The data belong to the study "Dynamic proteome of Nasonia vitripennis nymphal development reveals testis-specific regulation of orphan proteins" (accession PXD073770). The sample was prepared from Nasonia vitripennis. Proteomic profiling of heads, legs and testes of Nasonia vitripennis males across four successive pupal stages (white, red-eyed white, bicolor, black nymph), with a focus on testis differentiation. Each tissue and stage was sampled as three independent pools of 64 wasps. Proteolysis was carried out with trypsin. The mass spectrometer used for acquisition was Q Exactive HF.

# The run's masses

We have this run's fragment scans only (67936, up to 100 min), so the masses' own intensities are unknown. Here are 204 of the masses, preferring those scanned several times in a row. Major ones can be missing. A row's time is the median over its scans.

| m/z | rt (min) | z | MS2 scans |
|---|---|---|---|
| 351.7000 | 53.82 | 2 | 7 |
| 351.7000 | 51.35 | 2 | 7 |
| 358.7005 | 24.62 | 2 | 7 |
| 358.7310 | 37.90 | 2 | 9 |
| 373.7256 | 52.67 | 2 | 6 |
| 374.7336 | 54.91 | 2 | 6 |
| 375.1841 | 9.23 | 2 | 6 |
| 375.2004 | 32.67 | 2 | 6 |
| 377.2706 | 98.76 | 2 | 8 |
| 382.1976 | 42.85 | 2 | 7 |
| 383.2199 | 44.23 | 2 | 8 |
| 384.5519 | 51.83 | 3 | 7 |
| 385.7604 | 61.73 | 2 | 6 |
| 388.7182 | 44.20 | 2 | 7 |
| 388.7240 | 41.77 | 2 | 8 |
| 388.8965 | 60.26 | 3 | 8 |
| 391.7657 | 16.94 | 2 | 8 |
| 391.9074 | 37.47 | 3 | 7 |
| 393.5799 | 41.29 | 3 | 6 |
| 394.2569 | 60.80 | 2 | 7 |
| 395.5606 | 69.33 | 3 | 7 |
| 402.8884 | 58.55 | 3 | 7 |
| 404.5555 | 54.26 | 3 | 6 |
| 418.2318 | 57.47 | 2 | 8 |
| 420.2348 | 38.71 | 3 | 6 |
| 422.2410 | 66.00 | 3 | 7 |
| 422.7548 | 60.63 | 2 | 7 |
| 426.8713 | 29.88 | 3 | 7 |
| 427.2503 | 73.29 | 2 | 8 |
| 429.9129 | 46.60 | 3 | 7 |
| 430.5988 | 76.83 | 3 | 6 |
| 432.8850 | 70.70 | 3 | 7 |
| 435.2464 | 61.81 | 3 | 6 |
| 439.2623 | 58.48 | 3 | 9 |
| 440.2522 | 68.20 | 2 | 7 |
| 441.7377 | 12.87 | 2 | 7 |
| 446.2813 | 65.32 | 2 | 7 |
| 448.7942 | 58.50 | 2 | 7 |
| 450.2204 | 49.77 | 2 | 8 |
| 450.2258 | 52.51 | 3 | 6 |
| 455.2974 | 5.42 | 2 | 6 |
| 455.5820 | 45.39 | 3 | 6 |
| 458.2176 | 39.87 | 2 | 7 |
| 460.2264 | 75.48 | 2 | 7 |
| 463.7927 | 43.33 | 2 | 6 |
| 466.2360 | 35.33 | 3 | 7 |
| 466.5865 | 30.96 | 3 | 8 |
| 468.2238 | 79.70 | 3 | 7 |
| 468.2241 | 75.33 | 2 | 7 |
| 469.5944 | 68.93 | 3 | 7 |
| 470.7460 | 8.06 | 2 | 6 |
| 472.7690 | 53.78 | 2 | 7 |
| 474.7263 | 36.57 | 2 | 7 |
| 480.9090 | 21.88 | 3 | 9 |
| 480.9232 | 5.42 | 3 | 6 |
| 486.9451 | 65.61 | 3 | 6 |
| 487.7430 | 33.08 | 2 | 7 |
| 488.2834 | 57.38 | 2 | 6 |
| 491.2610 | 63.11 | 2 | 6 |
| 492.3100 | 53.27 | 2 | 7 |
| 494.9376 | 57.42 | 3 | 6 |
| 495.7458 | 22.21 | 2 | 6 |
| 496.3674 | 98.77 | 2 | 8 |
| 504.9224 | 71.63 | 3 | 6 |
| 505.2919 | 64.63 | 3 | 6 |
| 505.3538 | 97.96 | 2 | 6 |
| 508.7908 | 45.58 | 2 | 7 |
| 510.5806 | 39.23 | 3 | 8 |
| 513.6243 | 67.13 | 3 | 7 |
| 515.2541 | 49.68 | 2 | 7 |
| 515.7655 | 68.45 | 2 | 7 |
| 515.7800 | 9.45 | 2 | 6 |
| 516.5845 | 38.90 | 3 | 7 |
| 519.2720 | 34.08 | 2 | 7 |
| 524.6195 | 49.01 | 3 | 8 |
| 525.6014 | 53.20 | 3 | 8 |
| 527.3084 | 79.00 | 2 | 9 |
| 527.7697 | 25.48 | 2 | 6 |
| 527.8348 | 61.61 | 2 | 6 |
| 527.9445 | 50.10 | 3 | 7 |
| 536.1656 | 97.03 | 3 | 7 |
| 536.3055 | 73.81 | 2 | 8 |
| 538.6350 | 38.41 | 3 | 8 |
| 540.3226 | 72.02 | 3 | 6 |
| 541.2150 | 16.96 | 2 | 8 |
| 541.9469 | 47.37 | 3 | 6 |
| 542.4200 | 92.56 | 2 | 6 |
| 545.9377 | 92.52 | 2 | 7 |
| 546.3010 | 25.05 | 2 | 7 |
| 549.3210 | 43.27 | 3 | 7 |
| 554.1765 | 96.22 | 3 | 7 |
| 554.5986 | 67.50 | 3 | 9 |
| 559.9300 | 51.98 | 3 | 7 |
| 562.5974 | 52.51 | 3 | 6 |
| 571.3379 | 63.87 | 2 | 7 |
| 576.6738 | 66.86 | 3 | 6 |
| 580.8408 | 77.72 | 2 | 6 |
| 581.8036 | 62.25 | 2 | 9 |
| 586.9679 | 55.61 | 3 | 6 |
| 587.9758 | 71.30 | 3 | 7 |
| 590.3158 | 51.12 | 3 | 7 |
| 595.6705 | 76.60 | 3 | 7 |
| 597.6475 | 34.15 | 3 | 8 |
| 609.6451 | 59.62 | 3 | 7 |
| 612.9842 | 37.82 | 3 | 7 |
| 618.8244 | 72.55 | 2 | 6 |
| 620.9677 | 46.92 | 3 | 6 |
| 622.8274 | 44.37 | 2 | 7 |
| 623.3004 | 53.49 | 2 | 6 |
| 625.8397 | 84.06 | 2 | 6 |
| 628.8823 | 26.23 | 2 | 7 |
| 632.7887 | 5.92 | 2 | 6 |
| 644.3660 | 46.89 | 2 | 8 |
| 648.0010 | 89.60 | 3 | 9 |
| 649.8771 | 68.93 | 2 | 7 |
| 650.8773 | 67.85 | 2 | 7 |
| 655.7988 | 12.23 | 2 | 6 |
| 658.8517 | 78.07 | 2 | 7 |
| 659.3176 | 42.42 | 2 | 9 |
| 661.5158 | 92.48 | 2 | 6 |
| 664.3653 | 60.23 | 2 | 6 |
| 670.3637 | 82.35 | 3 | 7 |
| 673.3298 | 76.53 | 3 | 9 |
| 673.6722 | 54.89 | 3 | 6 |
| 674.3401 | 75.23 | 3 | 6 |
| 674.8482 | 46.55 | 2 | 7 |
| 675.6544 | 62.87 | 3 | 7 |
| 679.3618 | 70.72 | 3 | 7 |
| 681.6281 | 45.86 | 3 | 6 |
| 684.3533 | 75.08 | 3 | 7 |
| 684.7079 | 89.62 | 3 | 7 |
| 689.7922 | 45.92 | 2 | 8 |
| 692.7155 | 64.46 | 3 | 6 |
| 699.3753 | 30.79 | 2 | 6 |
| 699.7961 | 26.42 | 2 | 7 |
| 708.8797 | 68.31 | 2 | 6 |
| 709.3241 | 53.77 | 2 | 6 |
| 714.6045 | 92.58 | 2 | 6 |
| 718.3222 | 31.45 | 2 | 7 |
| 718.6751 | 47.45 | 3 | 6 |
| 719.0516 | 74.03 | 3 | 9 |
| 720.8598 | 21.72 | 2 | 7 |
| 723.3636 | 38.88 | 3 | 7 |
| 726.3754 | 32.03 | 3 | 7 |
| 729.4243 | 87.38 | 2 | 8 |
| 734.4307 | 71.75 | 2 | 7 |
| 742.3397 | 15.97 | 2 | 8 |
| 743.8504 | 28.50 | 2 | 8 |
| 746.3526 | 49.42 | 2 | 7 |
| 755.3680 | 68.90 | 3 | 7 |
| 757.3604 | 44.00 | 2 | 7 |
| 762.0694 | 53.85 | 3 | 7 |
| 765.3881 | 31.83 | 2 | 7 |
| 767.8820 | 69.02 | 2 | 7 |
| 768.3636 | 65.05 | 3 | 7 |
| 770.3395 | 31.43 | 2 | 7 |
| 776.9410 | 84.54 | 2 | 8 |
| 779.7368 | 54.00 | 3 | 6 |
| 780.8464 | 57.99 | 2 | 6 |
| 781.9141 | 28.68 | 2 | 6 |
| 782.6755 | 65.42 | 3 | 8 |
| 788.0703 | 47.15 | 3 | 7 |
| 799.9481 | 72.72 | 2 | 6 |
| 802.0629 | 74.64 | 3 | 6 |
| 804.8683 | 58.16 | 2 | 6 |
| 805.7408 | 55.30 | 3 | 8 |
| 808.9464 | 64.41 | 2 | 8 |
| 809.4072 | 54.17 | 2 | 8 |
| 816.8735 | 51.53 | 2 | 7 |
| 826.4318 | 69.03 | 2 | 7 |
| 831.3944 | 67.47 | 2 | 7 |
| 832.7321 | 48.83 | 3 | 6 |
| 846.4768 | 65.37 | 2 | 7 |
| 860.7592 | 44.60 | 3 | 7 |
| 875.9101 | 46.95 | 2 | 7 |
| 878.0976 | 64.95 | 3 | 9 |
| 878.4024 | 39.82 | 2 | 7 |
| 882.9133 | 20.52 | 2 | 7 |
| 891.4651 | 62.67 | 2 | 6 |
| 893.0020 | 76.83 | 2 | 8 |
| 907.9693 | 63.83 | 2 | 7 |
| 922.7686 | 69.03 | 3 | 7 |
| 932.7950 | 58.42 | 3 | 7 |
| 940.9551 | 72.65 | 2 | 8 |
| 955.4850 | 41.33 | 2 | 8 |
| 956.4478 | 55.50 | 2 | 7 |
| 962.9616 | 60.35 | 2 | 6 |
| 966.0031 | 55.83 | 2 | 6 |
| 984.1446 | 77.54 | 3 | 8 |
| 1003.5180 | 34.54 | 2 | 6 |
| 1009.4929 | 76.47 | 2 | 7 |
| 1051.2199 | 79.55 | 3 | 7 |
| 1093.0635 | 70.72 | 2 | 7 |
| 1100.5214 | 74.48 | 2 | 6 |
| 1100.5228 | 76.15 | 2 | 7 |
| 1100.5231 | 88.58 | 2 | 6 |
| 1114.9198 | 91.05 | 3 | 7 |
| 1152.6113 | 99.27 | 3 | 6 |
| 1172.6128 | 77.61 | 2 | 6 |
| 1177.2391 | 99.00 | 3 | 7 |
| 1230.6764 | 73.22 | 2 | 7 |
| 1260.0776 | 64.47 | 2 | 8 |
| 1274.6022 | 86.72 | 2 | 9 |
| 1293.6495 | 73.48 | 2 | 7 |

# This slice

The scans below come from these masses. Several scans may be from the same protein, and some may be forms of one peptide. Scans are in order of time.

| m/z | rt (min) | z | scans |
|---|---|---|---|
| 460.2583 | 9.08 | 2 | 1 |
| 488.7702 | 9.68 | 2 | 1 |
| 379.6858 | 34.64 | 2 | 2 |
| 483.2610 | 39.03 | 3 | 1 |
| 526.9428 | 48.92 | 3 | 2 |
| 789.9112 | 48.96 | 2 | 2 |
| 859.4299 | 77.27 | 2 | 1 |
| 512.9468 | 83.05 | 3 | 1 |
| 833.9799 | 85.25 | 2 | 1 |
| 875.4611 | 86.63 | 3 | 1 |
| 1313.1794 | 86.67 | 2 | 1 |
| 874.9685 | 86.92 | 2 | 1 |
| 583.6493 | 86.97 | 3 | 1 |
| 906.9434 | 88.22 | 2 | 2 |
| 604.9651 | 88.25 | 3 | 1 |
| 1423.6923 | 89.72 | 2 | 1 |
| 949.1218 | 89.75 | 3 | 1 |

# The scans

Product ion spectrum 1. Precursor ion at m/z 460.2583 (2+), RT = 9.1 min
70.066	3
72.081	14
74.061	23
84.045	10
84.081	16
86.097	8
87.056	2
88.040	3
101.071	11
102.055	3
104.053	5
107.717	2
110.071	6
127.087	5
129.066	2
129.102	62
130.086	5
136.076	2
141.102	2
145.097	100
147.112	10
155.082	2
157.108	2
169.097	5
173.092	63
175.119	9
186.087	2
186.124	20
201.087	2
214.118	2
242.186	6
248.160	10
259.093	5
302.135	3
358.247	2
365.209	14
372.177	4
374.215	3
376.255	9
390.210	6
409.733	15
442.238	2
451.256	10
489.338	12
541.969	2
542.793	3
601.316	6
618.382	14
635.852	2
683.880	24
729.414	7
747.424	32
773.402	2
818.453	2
Leading candidate: TAEELKTK
Reliability: 0.99
Annotation: 74.061 a1, 84.045 imm. E-H2O, 84.081 imm. K-NH3, 86.097 imm. L/I, 102.055 imm. E, 129.102 y1-H2O, 130.086 y1-NH3, 145.097 a2, 147.112 y1, 155.082 b2-H2O, 173.092 b2, 201.087 internal-AE, 242.186 internal-LK, 248.160 y2, 259.093 internal-EE, 302.135 b3, 358.247 y3-H2O, 365.209 y6-H2O++, 372.177 internal-EEL, 374.215 y6++, 376.255 y3, 409.733 y7++, 451.256 prec-H2O++, 489.338 y4, 618.382 y5, 729.414 y6-H2O, 747.424 y6, 773.402 b7, 818.453 y7

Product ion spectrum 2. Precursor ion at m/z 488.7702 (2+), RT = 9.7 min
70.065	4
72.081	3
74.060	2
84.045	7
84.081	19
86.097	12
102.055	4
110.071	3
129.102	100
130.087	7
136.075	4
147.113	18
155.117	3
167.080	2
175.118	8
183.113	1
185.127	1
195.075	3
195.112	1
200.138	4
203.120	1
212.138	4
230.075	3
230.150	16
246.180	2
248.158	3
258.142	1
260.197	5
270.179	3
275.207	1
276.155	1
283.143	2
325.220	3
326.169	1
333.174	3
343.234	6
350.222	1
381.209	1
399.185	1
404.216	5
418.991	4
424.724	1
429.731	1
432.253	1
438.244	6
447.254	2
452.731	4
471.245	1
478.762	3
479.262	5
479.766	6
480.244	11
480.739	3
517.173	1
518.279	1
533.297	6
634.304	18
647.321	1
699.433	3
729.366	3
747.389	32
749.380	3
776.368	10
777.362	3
Leading candidate: TKLTEAGEK
Reliability: 0.99
Annotation: 74.060 a1, 84.045 imm. E-H2O, 84.081 imm. K-NH3, 86.097 imm. L/I, 102.055 imm. E, 129.102 y1-H2O, 130.087 y1-NH3, 147.113 y1, 212.138 b2-H2O, 230.150 b2, 258.142 y2-H2O, 276.155 y2, 325.220 b3-H2O, 333.174 y3, 343.234 b3, 404.216 y4, 429.731 y8-NH3++, 438.244 y8++, 479.766 prec-H2O++, 634.304 y6, 747.389 y7

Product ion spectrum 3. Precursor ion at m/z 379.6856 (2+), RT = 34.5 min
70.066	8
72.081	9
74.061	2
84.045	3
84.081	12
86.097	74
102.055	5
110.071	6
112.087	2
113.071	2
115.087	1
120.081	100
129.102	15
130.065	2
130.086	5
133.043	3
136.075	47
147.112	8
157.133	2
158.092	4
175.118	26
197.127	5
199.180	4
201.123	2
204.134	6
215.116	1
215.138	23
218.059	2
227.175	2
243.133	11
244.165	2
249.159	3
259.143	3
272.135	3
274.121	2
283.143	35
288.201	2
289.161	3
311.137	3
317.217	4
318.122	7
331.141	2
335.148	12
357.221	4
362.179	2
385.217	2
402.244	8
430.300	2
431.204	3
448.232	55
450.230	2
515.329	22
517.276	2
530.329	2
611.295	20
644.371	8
Leading candidate: (-17.03)-QAAGLC(+57.02)R
Reliability: 0.80
Annotation: 84.045 a1, 86.097 imm. L/I, 112.087 imm. R-NH3, 133.043 imm. C(cam), 158.092 y1-NH3, 175.118 y1, 311.137 b4, 318.122 y2-NH3, 331.141 internal-GLC(+57.02), 335.148 y2, 431.204 y3-NH3, 448.232 y3

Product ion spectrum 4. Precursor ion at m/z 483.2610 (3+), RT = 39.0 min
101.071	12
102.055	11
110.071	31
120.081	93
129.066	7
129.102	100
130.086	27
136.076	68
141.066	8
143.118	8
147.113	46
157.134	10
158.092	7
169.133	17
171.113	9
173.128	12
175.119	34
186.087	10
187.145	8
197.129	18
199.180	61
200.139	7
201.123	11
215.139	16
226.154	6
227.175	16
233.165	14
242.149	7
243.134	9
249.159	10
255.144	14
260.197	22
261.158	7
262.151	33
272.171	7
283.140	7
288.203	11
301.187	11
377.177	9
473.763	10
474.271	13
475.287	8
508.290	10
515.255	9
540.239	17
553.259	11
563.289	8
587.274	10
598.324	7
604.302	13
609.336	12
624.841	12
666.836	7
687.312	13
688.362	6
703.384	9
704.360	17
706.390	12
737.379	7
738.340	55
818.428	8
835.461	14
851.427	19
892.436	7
Leading candidate: KNQNIFVNDSLR
Reliability: 0.75
Other possibilities: IEDFVIEDNIIK - 0.10
The fragments do not clearly separate these candidates.
Annotation for the leading candidate: 101.071 imm. Q, 120.081 imm. F, 158.092 y1-NH3, 175.119 y1, 288.203 y2, 587.274 y5-NH3, 598.324 b5, 604.302 y5, 703.384 y6

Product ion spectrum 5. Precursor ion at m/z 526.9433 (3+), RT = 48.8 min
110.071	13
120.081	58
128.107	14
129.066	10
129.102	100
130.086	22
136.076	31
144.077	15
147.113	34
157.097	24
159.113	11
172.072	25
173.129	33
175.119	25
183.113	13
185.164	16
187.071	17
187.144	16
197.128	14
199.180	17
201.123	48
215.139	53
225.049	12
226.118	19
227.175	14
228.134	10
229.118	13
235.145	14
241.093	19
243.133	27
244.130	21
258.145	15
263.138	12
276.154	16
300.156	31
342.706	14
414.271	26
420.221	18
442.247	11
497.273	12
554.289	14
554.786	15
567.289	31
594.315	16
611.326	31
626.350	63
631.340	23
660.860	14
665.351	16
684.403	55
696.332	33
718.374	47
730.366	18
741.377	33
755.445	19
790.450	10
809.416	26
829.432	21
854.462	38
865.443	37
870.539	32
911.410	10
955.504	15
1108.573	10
Leading candidate: NGSVLDKFSGANIEK
Reliability: 0.99
Annotation: 120.081 imm. F, 129.102 y1-H2O, 130.086 y1-NH3, 144.077 a2, 147.113 y1, 172.072 b2, 226.118 internal-GSV-H2O, 241.093 b3-H2O, 244.130 internal-GSV, 258.145 y2-H2O, 276.154 y2, 420.221 internal-KFSG, 497.273 y9++, 554.786 y10++, 611.326 y11++, 631.340 y6, 660.860 y12++, 718.374 y7, 865.443 y8, 1108.573 y10

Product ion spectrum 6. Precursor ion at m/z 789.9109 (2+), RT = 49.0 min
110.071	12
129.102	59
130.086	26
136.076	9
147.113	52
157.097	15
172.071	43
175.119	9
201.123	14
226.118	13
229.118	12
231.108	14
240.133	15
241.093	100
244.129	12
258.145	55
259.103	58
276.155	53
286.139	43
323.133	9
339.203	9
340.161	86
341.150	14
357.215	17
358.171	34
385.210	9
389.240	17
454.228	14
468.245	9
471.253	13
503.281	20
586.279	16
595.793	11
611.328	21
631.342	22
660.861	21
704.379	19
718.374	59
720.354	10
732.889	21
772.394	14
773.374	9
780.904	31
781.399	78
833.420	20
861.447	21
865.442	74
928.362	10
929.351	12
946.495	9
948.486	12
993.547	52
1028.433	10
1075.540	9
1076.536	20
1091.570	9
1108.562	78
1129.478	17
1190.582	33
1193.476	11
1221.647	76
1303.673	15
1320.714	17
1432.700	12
Same neutral mass as scan 5, in a different charge state and at about the same time. Shared peaks include that scan's y1, y2, y6, y7, y8, y10, y11++ and y12++.
Leading candidate: NGSVLDKFSGANIEK
Reliability: 0.99
Annotation: 129.102 y1-H2O, 130.086 y1-NH3, 147.113 y1, 172.071 b2, 201.123 internal-LD-CO, 229.118 internal-LD, 231.108 a3, 241.093 b3-H2O, 244.129 internal-DK, 258.145 y2-H2O, 259.103 b3, 276.155 y2, 340.161 b4-H2O, 341.150 b4-NH3, 357.215 internal-LDK, 358.171 b4, 389.240 y3, 454.228 b5-NH3, 471.253 b5, 503.281 y4, 586.279 b6, 595.793 b12++, 611.328 y11++, 631.342 y6, 660.861 y12++, 704.379 y13++, 718.374 y7, 732.889 y14++, 780.904 prec-H2O++, 781.399 prec-NH3++, 861.447 b8, 865.442 y8, 948.486 b9, 993.547 y9, 1076.536 b11, 1108.562 y10, 1190.582 b12, 1221.647 y11, 1303.673 b13, 1320.714 y12, 1432.700 b14

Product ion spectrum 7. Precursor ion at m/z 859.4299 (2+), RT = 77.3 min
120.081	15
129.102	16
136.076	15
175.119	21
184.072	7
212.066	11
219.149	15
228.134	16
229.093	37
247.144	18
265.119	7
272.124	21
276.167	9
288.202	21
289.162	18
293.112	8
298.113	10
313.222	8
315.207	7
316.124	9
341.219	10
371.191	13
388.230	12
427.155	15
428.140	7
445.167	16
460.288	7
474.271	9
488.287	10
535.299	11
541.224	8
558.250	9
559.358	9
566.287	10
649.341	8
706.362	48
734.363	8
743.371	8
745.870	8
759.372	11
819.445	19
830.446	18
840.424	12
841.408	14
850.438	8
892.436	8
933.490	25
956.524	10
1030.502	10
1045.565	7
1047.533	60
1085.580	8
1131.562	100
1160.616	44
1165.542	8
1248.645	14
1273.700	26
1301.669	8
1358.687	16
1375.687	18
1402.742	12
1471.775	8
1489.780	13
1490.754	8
Leading candidate: NNSELLNNLGNFVNR
Reliability: 0.90
Annotation: 120.081 imm. F, 175.119 y1, 212.066 b2-NH3, 228.134 internal-LN, 229.093 b2, 289.162 y2, 298.113 b3-H2O, 316.124 b3, 341.219 internal-LLN, 388.230 y3, 427.155 b4-H2O, 428.140 b4-NH3, 445.167 b4, 535.299 y4, 541.224 b5-NH3, 558.250 b5, 649.341 y5, 706.362 y6, 819.445 y7, 933.490 y8, 1030.502 y9-NH3, 1047.533 y9, 1160.616 y10, 1273.700 y11, 1402.742 y12, 1471.775 y13-H2O, 1489.780 y13
Further peaks fit a co-eluting peptide: VFLGGLPSNVTETDLR, charge 2, m/z 859.46; its peaks: 247.144 b2, 288.202 y2, 474.271 b5, 734.363 y6, 1131.562 y10, 1301.669 y12, 1358.687 y13

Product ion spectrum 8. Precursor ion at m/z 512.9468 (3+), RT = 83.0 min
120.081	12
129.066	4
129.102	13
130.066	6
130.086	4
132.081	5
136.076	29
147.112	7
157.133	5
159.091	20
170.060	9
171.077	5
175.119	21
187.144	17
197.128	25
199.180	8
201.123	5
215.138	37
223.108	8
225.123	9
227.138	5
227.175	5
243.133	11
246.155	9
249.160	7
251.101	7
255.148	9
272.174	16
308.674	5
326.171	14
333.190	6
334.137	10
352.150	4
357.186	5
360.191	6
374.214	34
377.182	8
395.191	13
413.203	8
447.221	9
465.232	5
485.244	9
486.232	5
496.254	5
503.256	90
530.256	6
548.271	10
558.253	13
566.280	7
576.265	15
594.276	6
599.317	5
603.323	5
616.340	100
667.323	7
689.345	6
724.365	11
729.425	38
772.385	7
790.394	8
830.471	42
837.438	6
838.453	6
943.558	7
Leading candidate: ELTSYITLLEQAR
Reliability: 0.99
Annotation: 136.076 imm. Y, 175.119 y1, 199.180 internal-LL-CO, 215.138 a2, 223.108 internal-SY-CO, 225.123 b2-H2O, 227.175 internal-LL, 243.133 b2, 246.155 y2, 251.101 internal-SY, 308.674 y5++, 326.171 b3-H2O, 334.137 internal-TSY-H2O, 352.150 internal-TSY, 357.186 y3-NH3, 374.214 y3, 413.203 b4-H2O, 465.232 internal-LTSY, 485.244 y4-H2O, 486.232 y4-NH3, 503.256 y4, 566.280 a5, 576.265 b5-H2O, 594.276 b5, 599.317 y5-NH3, 616.340 y5, 689.345 b6-H2O, 729.425 y6, 790.394 b7-H2O, 830.471 y7, 943.558 y8

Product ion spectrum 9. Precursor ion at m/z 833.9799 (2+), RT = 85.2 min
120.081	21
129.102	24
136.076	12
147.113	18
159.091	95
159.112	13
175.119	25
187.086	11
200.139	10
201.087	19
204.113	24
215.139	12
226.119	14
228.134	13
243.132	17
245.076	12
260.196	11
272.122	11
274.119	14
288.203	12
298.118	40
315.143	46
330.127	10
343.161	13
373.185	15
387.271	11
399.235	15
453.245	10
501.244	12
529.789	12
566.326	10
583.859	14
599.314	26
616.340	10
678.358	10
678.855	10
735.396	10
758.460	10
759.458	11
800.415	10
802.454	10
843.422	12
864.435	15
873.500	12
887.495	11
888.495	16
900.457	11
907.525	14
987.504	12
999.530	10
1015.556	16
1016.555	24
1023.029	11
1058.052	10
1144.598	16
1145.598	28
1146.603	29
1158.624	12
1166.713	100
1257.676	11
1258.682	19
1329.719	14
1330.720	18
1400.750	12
Leading candidate: SVWQPQVQILLDLK
Reliability: 0.90
Annotation: 129.102 y1-H2O, 147.113 y1, 159.091 imm. W, 159.112 a2, 260.196 y2, 373.185 b3, 453.245 internal-QPQV, 501.244 b4, 566.326 internal-PQVQI, 583.859 y10++, 1166.713 y10

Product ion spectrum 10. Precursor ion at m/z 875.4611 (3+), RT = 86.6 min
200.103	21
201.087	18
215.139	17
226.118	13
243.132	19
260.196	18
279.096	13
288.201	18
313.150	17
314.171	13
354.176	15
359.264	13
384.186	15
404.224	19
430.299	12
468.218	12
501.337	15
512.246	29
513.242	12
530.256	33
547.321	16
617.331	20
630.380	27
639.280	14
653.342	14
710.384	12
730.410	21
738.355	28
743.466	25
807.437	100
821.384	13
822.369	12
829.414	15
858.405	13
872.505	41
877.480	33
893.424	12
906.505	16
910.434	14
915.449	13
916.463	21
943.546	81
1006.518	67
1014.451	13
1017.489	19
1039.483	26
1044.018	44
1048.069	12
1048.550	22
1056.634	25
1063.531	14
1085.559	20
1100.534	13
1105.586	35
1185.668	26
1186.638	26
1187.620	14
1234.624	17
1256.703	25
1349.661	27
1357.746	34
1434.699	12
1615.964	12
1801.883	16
Leading candidate: AQSATAPQQNGNVTAEIAELEAAVLK
Reliability: 0.90
Annotation: 200.103 b2, 260.196 y2, 314.171 internal-AEI, 354.176 internal-PQQ, 359.264 y3, 430.299 y4, 468.218 internal-PQQN, 501.337 y5, 512.246 b6-H2O, 530.256 b6, 630.380 y6, 639.280 internal-PQQNGN, 743.466 y7, 872.505 y8, 943.546 y9, 1056.634 y10, 1185.668 y11, 1256.703 y12, 1357.746 y13

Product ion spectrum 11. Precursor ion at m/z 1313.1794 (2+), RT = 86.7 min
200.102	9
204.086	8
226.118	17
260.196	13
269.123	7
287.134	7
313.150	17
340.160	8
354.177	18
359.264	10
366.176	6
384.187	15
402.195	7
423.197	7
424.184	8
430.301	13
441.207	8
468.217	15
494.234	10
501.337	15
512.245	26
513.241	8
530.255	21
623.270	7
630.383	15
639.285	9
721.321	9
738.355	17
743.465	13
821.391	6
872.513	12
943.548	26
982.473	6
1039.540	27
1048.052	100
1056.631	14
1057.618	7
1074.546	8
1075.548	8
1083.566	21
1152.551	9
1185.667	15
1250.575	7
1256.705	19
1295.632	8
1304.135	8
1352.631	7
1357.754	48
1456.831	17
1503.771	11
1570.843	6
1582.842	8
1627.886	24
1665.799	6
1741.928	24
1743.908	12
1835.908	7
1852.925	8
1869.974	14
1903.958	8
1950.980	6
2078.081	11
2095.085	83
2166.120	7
Leading candidate: AQSATAPQQNGNVTAEIAELEAAVLK at M+1
Reliability: 0.99
Annotation: 200.102 b2, 226.118 internal-PQ, 260.196 y2, 269.123 b3-H2O, 287.134 b3, 340.160 b4-H2O, 354.177 internal-PQQ, 359.264 y3, 430.301 y4, 441.207 b5-H2O, 468.217 internal-PQQN, 501.337 y5, 512.245 b6-H2O, 530.255 b6, 630.383 y6, 639.285 internal-PQQNGN, 743.465 y7, 872.513 y8, 943.548 y9, 1039.540 y20-NH3++, 1048.052 y20++, 1056.631 y10, 1083.566 y21++, 1185.667 y11, 1250.575 b13-NH3, 1256.705 y12, 1357.754 y13, 1456.831 y14, 1627.886 y16, 1741.928 y17, 1869.974 y18, 2078.081 y20-NH3, 2095.085 y20, 2166.120 y21

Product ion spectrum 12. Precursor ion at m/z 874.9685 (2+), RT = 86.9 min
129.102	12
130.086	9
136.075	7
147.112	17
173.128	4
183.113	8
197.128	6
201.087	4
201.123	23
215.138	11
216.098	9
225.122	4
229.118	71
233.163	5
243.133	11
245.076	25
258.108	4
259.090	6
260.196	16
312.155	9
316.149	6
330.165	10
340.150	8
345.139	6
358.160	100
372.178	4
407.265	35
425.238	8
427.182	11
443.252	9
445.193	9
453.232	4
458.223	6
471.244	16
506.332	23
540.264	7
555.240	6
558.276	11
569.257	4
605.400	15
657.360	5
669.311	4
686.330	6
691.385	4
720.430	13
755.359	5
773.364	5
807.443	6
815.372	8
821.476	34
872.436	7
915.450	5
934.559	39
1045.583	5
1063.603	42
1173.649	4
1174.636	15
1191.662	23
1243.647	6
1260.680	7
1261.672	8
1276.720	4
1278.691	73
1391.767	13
Leading candidate: LDELSQELTDVVFLK
Reliability: 0.99
Annotation: 129.102 y1-H2O, 130.086 y1-NH3, 147.112 y1, 197.128 internal-LT-H2O, 201.123 a2, 215.138 internal-LT, 216.098 internal-SQ, 225.122 internal-EL-H2O, 229.118 b2, 243.133 internal-EL, 245.076 internal-DE, 258.108 internal-QE, 260.196 y2, 316.149 internal-TDV, 330.165 a3, 340.150 b3-H2O, 345.139 internal-SQE, 358.160 b3, 407.265 y3, 443.252 a4, 445.193 internal-DELS, 453.232 b4-H2O, 458.223 internal-ELSQ, 471.244 b4, 506.332 y4, 540.264 b5-H2O, 558.276 b5, 605.400 y5, 669.311 b6-NH3, 686.330 b6, 720.430 y6, 815.372 b7, 821.476 y7, 934.559 y8, 1045.583 y9-H2O, 1063.603 y9, 1173.649 y10-H2O, 1174.636 y10-NH3, 1191.662 y10, 1260.680 y11-H2O, 1261.672 y11-NH3, 1278.691 y11, 1391.767 y12

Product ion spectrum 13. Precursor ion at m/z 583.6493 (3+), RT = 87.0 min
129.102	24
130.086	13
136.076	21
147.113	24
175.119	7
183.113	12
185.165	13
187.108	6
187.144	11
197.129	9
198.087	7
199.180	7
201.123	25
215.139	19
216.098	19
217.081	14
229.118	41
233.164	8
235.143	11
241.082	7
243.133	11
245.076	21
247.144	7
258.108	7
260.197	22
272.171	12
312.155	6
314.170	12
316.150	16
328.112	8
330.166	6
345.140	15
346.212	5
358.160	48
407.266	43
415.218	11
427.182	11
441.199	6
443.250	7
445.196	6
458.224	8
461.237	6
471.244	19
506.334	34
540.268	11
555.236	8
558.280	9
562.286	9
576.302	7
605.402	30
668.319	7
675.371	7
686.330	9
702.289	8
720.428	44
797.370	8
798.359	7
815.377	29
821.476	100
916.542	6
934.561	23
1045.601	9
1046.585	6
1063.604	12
The same neutral mass as scan 12, in a different charge state and at about the same time. The peaks in common include scan 12's y2, y3, y4, y5, y6, y7, y8 and y9.
Leading candidate: LDELSQELTDVVFLK
Reliability: 0.99
Annotation: 129.102 y1-H2O, 130.086 y1-NH3, 147.113 y1, 187.144 internal-LT-CO, 197.129 internal-LT-H2O, 198.087 internal-SQ-H2O, 201.123 a2, 215.139 internal-LT, 216.098 internal-SQ, 217.081 internal-TD, 229.118 b2, 243.133 internal-EL, 245.076 internal-DE, 247.144 internal-VF, 258.108 internal-QE, 260.197 y2, 314.170 internal-DVV, 316.150 internal-TDV, 330.166 a3, 345.140 internal-SQE, 346.212 internal-VVF, 358.160 b3, 407.266 y3, 415.218 internal-TDVV, 443.250 a4, 445.196 internal-DELS, 458.224 internal-ELSQ, 461.237 internal-DVVF, 471.244 b4, 506.334 y4, 540.268 b5-H2O, 558.280 b5, 605.402 y5, 668.319 b6-H2O, 686.330 b6, 720.428 y6, 797.370 b7-H2O, 798.359 b7-NH3, 815.377 b7, 821.476 y7, 916.542 y8-H2O, 934.561 y8, 1045.601 y9-H2O, 1046.585 y9-NH3, 1063.604 y9

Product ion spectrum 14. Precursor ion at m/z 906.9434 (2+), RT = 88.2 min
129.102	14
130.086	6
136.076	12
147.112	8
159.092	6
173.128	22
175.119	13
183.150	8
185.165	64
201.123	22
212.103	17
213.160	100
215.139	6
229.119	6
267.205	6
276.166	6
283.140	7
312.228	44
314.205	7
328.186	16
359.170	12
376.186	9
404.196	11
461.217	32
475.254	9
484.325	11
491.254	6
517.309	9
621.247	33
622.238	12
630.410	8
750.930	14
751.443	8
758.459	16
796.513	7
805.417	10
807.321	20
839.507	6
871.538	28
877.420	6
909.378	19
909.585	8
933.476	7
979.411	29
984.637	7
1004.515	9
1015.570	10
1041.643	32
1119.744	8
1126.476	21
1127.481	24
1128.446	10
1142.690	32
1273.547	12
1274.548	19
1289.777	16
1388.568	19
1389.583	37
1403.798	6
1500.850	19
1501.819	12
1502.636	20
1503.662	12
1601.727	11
Leading candidate: LVVIDFFATWC(+57.02)GPC(+57.02)K
Reliability: 0.99
Annotation: 129.102 y1-H2O, 130.086 y1-NH3, 147.112 y1, 159.092 imm. W, 185.165 a2, 213.160 b2, 312.228 b3, 328.186 internal-VID, 359.170 internal-ATW, 376.186 internal-IDF, 404.196 y3, 461.217 y4, 475.254 internal-VIDF, 621.247 y5, 807.321 y6, 979.411 y8, 1126.476 y9, 1127.481 y9 13C, 1273.547 y10, 1274.548 y10 13C, 1388.568 y11

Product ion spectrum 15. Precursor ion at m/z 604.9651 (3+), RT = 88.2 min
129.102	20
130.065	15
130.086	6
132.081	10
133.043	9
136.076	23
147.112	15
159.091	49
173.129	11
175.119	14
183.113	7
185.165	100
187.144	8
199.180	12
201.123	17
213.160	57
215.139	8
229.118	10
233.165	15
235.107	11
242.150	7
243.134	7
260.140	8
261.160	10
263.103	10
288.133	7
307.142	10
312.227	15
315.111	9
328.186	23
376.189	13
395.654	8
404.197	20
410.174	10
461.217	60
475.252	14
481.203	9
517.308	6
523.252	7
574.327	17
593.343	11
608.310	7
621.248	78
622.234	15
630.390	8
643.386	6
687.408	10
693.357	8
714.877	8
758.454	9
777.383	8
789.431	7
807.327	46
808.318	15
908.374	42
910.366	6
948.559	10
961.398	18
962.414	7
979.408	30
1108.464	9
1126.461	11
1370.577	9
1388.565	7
The same neutral mass as scan 14, at another charge and at about the same time. Shared peaks include that scan's b3, y1, y3, y4, y5, y6, y8 and y11.
Leading candidate: LVVIDFFATWC(+57.02)GPC(+57.02)K
Reliability: 0.99
Annotation: 129.102 y1-H2O, 130.086 y1-NH3, 133.043 imm. C(cam), 147.112 y1, 159.091 imm. W, 185.165 a2, 201.123 internal-ID-CO, 213.160 b2, 229.118 internal-ID, 235.107 internal-DF-CO, 260.140 internal-TW-CO, 263.103 internal-DF, 288.133 internal-TW, 307.142 y2, 312.227 b3, 315.111 internal-C(+57.02)GP, 328.186 internal-VID, 376.189 internal-IDF, 395.654 y6-NH3++, 404.197 y3, 461.217 y4, 475.252 internal-VIDF, 481.203 y8-H2O++, 523.252 internal-IDFF, 621.248 y5, 687.408 b6, 807.327 y6, 908.374 y7, 961.398 y8-H2O, 979.408 y8, 1108.464 y9-H2O, 1388.565 y11

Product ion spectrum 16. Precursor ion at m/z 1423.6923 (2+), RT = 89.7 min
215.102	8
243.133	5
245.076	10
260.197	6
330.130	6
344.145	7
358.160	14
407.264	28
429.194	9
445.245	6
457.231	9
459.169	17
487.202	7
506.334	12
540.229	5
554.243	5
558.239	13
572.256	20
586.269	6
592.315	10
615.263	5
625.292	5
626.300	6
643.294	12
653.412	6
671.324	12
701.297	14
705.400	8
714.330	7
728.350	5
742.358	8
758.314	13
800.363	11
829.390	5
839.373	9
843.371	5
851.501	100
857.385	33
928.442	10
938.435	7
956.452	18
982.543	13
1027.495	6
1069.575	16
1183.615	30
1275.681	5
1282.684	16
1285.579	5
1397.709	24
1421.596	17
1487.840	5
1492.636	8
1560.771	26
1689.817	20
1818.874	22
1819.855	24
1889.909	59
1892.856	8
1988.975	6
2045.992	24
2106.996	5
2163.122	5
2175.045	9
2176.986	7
Leading candidate: VDVDELEGVAEEYDVNSMPTFVFIK at M+1
Reliability: 0.99
Annotation: 215.102 b2, 243.133 internal-EL, 245.076 internal-DE, 260.197 y2, 330.130 internal-DVD, 344.145 internal-VDE, 358.160 internal-DEL, 407.264 y3, 429.194 b4, 445.245 internal-PTFV, 457.231 internal-VDEL, 459.169 internal-DVDE, 487.202 internal-DELE, 506.334 y4, 540.229 b5-H2O, 558.239 b5, 592.315 internal-PTFVF, 671.324 b6, 705.400 internal-PTFVFI, 800.363 b7, 829.390 a8, 839.373 b8-H2O, 851.501 y7, 857.385 b8, 938.435 b9-H2O, 956.452 b9, 982.543 y8, 1027.495 b10, 1069.575 y9, 1183.615 y10, 1282.684 y11, 1285.579 b12, 1397.709 y12, 1560.771 y13, 1689.817 y14, 1818.874 y15, 1889.909 y16, 1988.975 y17, 2045.992 y18, 2175.045 y19

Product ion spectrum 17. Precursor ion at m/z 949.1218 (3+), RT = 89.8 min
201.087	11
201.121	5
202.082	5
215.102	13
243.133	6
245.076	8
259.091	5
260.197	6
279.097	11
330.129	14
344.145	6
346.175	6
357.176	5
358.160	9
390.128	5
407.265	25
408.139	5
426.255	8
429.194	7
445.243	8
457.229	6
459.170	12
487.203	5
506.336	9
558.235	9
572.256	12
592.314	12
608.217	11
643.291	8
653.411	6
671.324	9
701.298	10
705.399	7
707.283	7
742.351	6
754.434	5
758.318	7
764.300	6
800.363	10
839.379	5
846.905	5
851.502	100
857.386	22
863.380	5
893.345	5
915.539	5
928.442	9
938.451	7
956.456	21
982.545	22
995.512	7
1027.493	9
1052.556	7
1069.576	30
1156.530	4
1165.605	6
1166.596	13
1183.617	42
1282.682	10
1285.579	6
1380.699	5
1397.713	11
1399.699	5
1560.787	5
Leading candidate: VDVDELEGVAEEYDVNSMPTFVFIK
Reliability: 0.98
Annotation: 201.087 internal-AE, 202.082 internal-NS, 215.102 b2, 243.133 internal-EL, 245.076 internal-DE, 259.091 internal-EE, 260.197 y2, 279.097 internal-YD, 330.129 internal-DVD, 344.145 internal-VDE, 346.175 internal-PTF, 357.176 internal-EGVA, 358.160 internal-DEL, 390.128 internal-EYD-H2O, 407.265 y3, 408.139 internal-EYD, 426.255 y7++, 429.194 b4, 445.243 internal-PTFV, 457.229 internal-VDEL, 459.170 internal-DVDE, 487.203 internal-DELE, 506.336 y4, 558.235 b5, 592.314 y10++, 671.324 b6, 705.399 internal-PTFVFI, 800.363 b7, 839.379 b8-H2O, 851.502 y7, 857.386 b8, 938.451 b9-H2O, 956.456 b9, 982.545 y8, 1027.493 b10, 1052.556 y9-NH3, 1069.576 y9, 1156.530 b11, 1165.605 y10-H2O, 1166.596 y10-NH3, 1183.617 y10, 1282.682 y11, 1285.579 b12, 1380.699 y12-NH3, 1397.713 y12, 1560.787 y13

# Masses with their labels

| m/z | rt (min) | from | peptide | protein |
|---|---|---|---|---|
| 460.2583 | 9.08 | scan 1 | TAEELKTK | Thioredoxin (A0A7M7T7S9) |
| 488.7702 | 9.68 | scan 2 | TKLTEAGEK | Thioredoxin (A0A7M7T7S9) |
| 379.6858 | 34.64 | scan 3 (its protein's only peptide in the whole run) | (-17.03)-QAAGLC(+57.02)R (uncertain) | Tonsoku-like protein (A0A7M7G3T9), if the peptide is right (rests on one peptide) |
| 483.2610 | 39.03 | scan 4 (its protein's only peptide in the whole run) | KNQNIFVNDSLR (uncertain) | Uncharacterized protein (A0A7M7G212), if the peptide is right (rests on one peptide) |
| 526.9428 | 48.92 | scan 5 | NGSVLDKFSGANIEK | Thioredoxin (A0A7M7T7S9) |
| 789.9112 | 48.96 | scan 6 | NGSVLDKFSGANIEK | Thioredoxin (A0A7M7T7S9) |
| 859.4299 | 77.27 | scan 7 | NNSELLNNLGNFVNR | Methionine--tRNA ligase, cytoplasmic (A0A7M7LKN2) |
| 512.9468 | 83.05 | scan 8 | ELTSYITLLEQAR | Methionine--tRNA ligase, cytoplasmic (A0A7M7LKN2) |
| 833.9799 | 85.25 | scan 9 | SVWQPQVQILLDLK | Methionine--tRNA ligase, cytoplasmic (A0A7M7LKN2) |
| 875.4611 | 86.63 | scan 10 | AQSATAPQQNGNVTAEIAELEAAVLK | Methionine--tRNA ligase, cytoplasmic (A0A7M7LKN2) |
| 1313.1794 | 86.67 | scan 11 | AQSATAPQQNGNVTAEIAELEAAVLK at M+1 | Methionine--tRNA ligase, cytoplasmic (A0A7M7LKN2) |
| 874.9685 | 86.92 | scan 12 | LDELSQELTDVVFLK | Thioredoxin (A0A7M7T7S9) |
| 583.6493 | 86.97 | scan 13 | LDELSQELTDVVFLK | Thioredoxin (A0A7M7T7S9) |
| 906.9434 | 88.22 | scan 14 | LVVIDFFATWC(+57.02)GPC(+57.02)K | Thioredoxin (A0A7M7T7S9) |
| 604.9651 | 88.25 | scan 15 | LVVIDFFATWC(+57.02)GPC(+57.02)K | Thioredoxin (A0A7M7T7S9) |
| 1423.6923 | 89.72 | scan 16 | VDVDELEGVAEEYDVNSMPTFVFIK at M+1 | Thioredoxin (A0A7M7T7S9) |
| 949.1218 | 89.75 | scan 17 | VDVDELEGVAEEYDVNSMPTFVFIK | Thioredoxin (A0A7M7T7S9) |

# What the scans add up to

- Scans 1, 2, 5, 6, 12, 13, 14, 15, 16 and 17: 6 peptides of Thioredoxin (A0A7M7T7S9). These scans cover residues 7-36 and 42-96 of its 105 residues.
- Scans 7, 8, 9, 10 and 11: 4 peptides of Methionine--tRNA ligase, cytoplasmic (100118578, A0A7M7LKN2). These scans cover residues 640-654, 686-698, 858-871 and 892-917 of its 968 residues.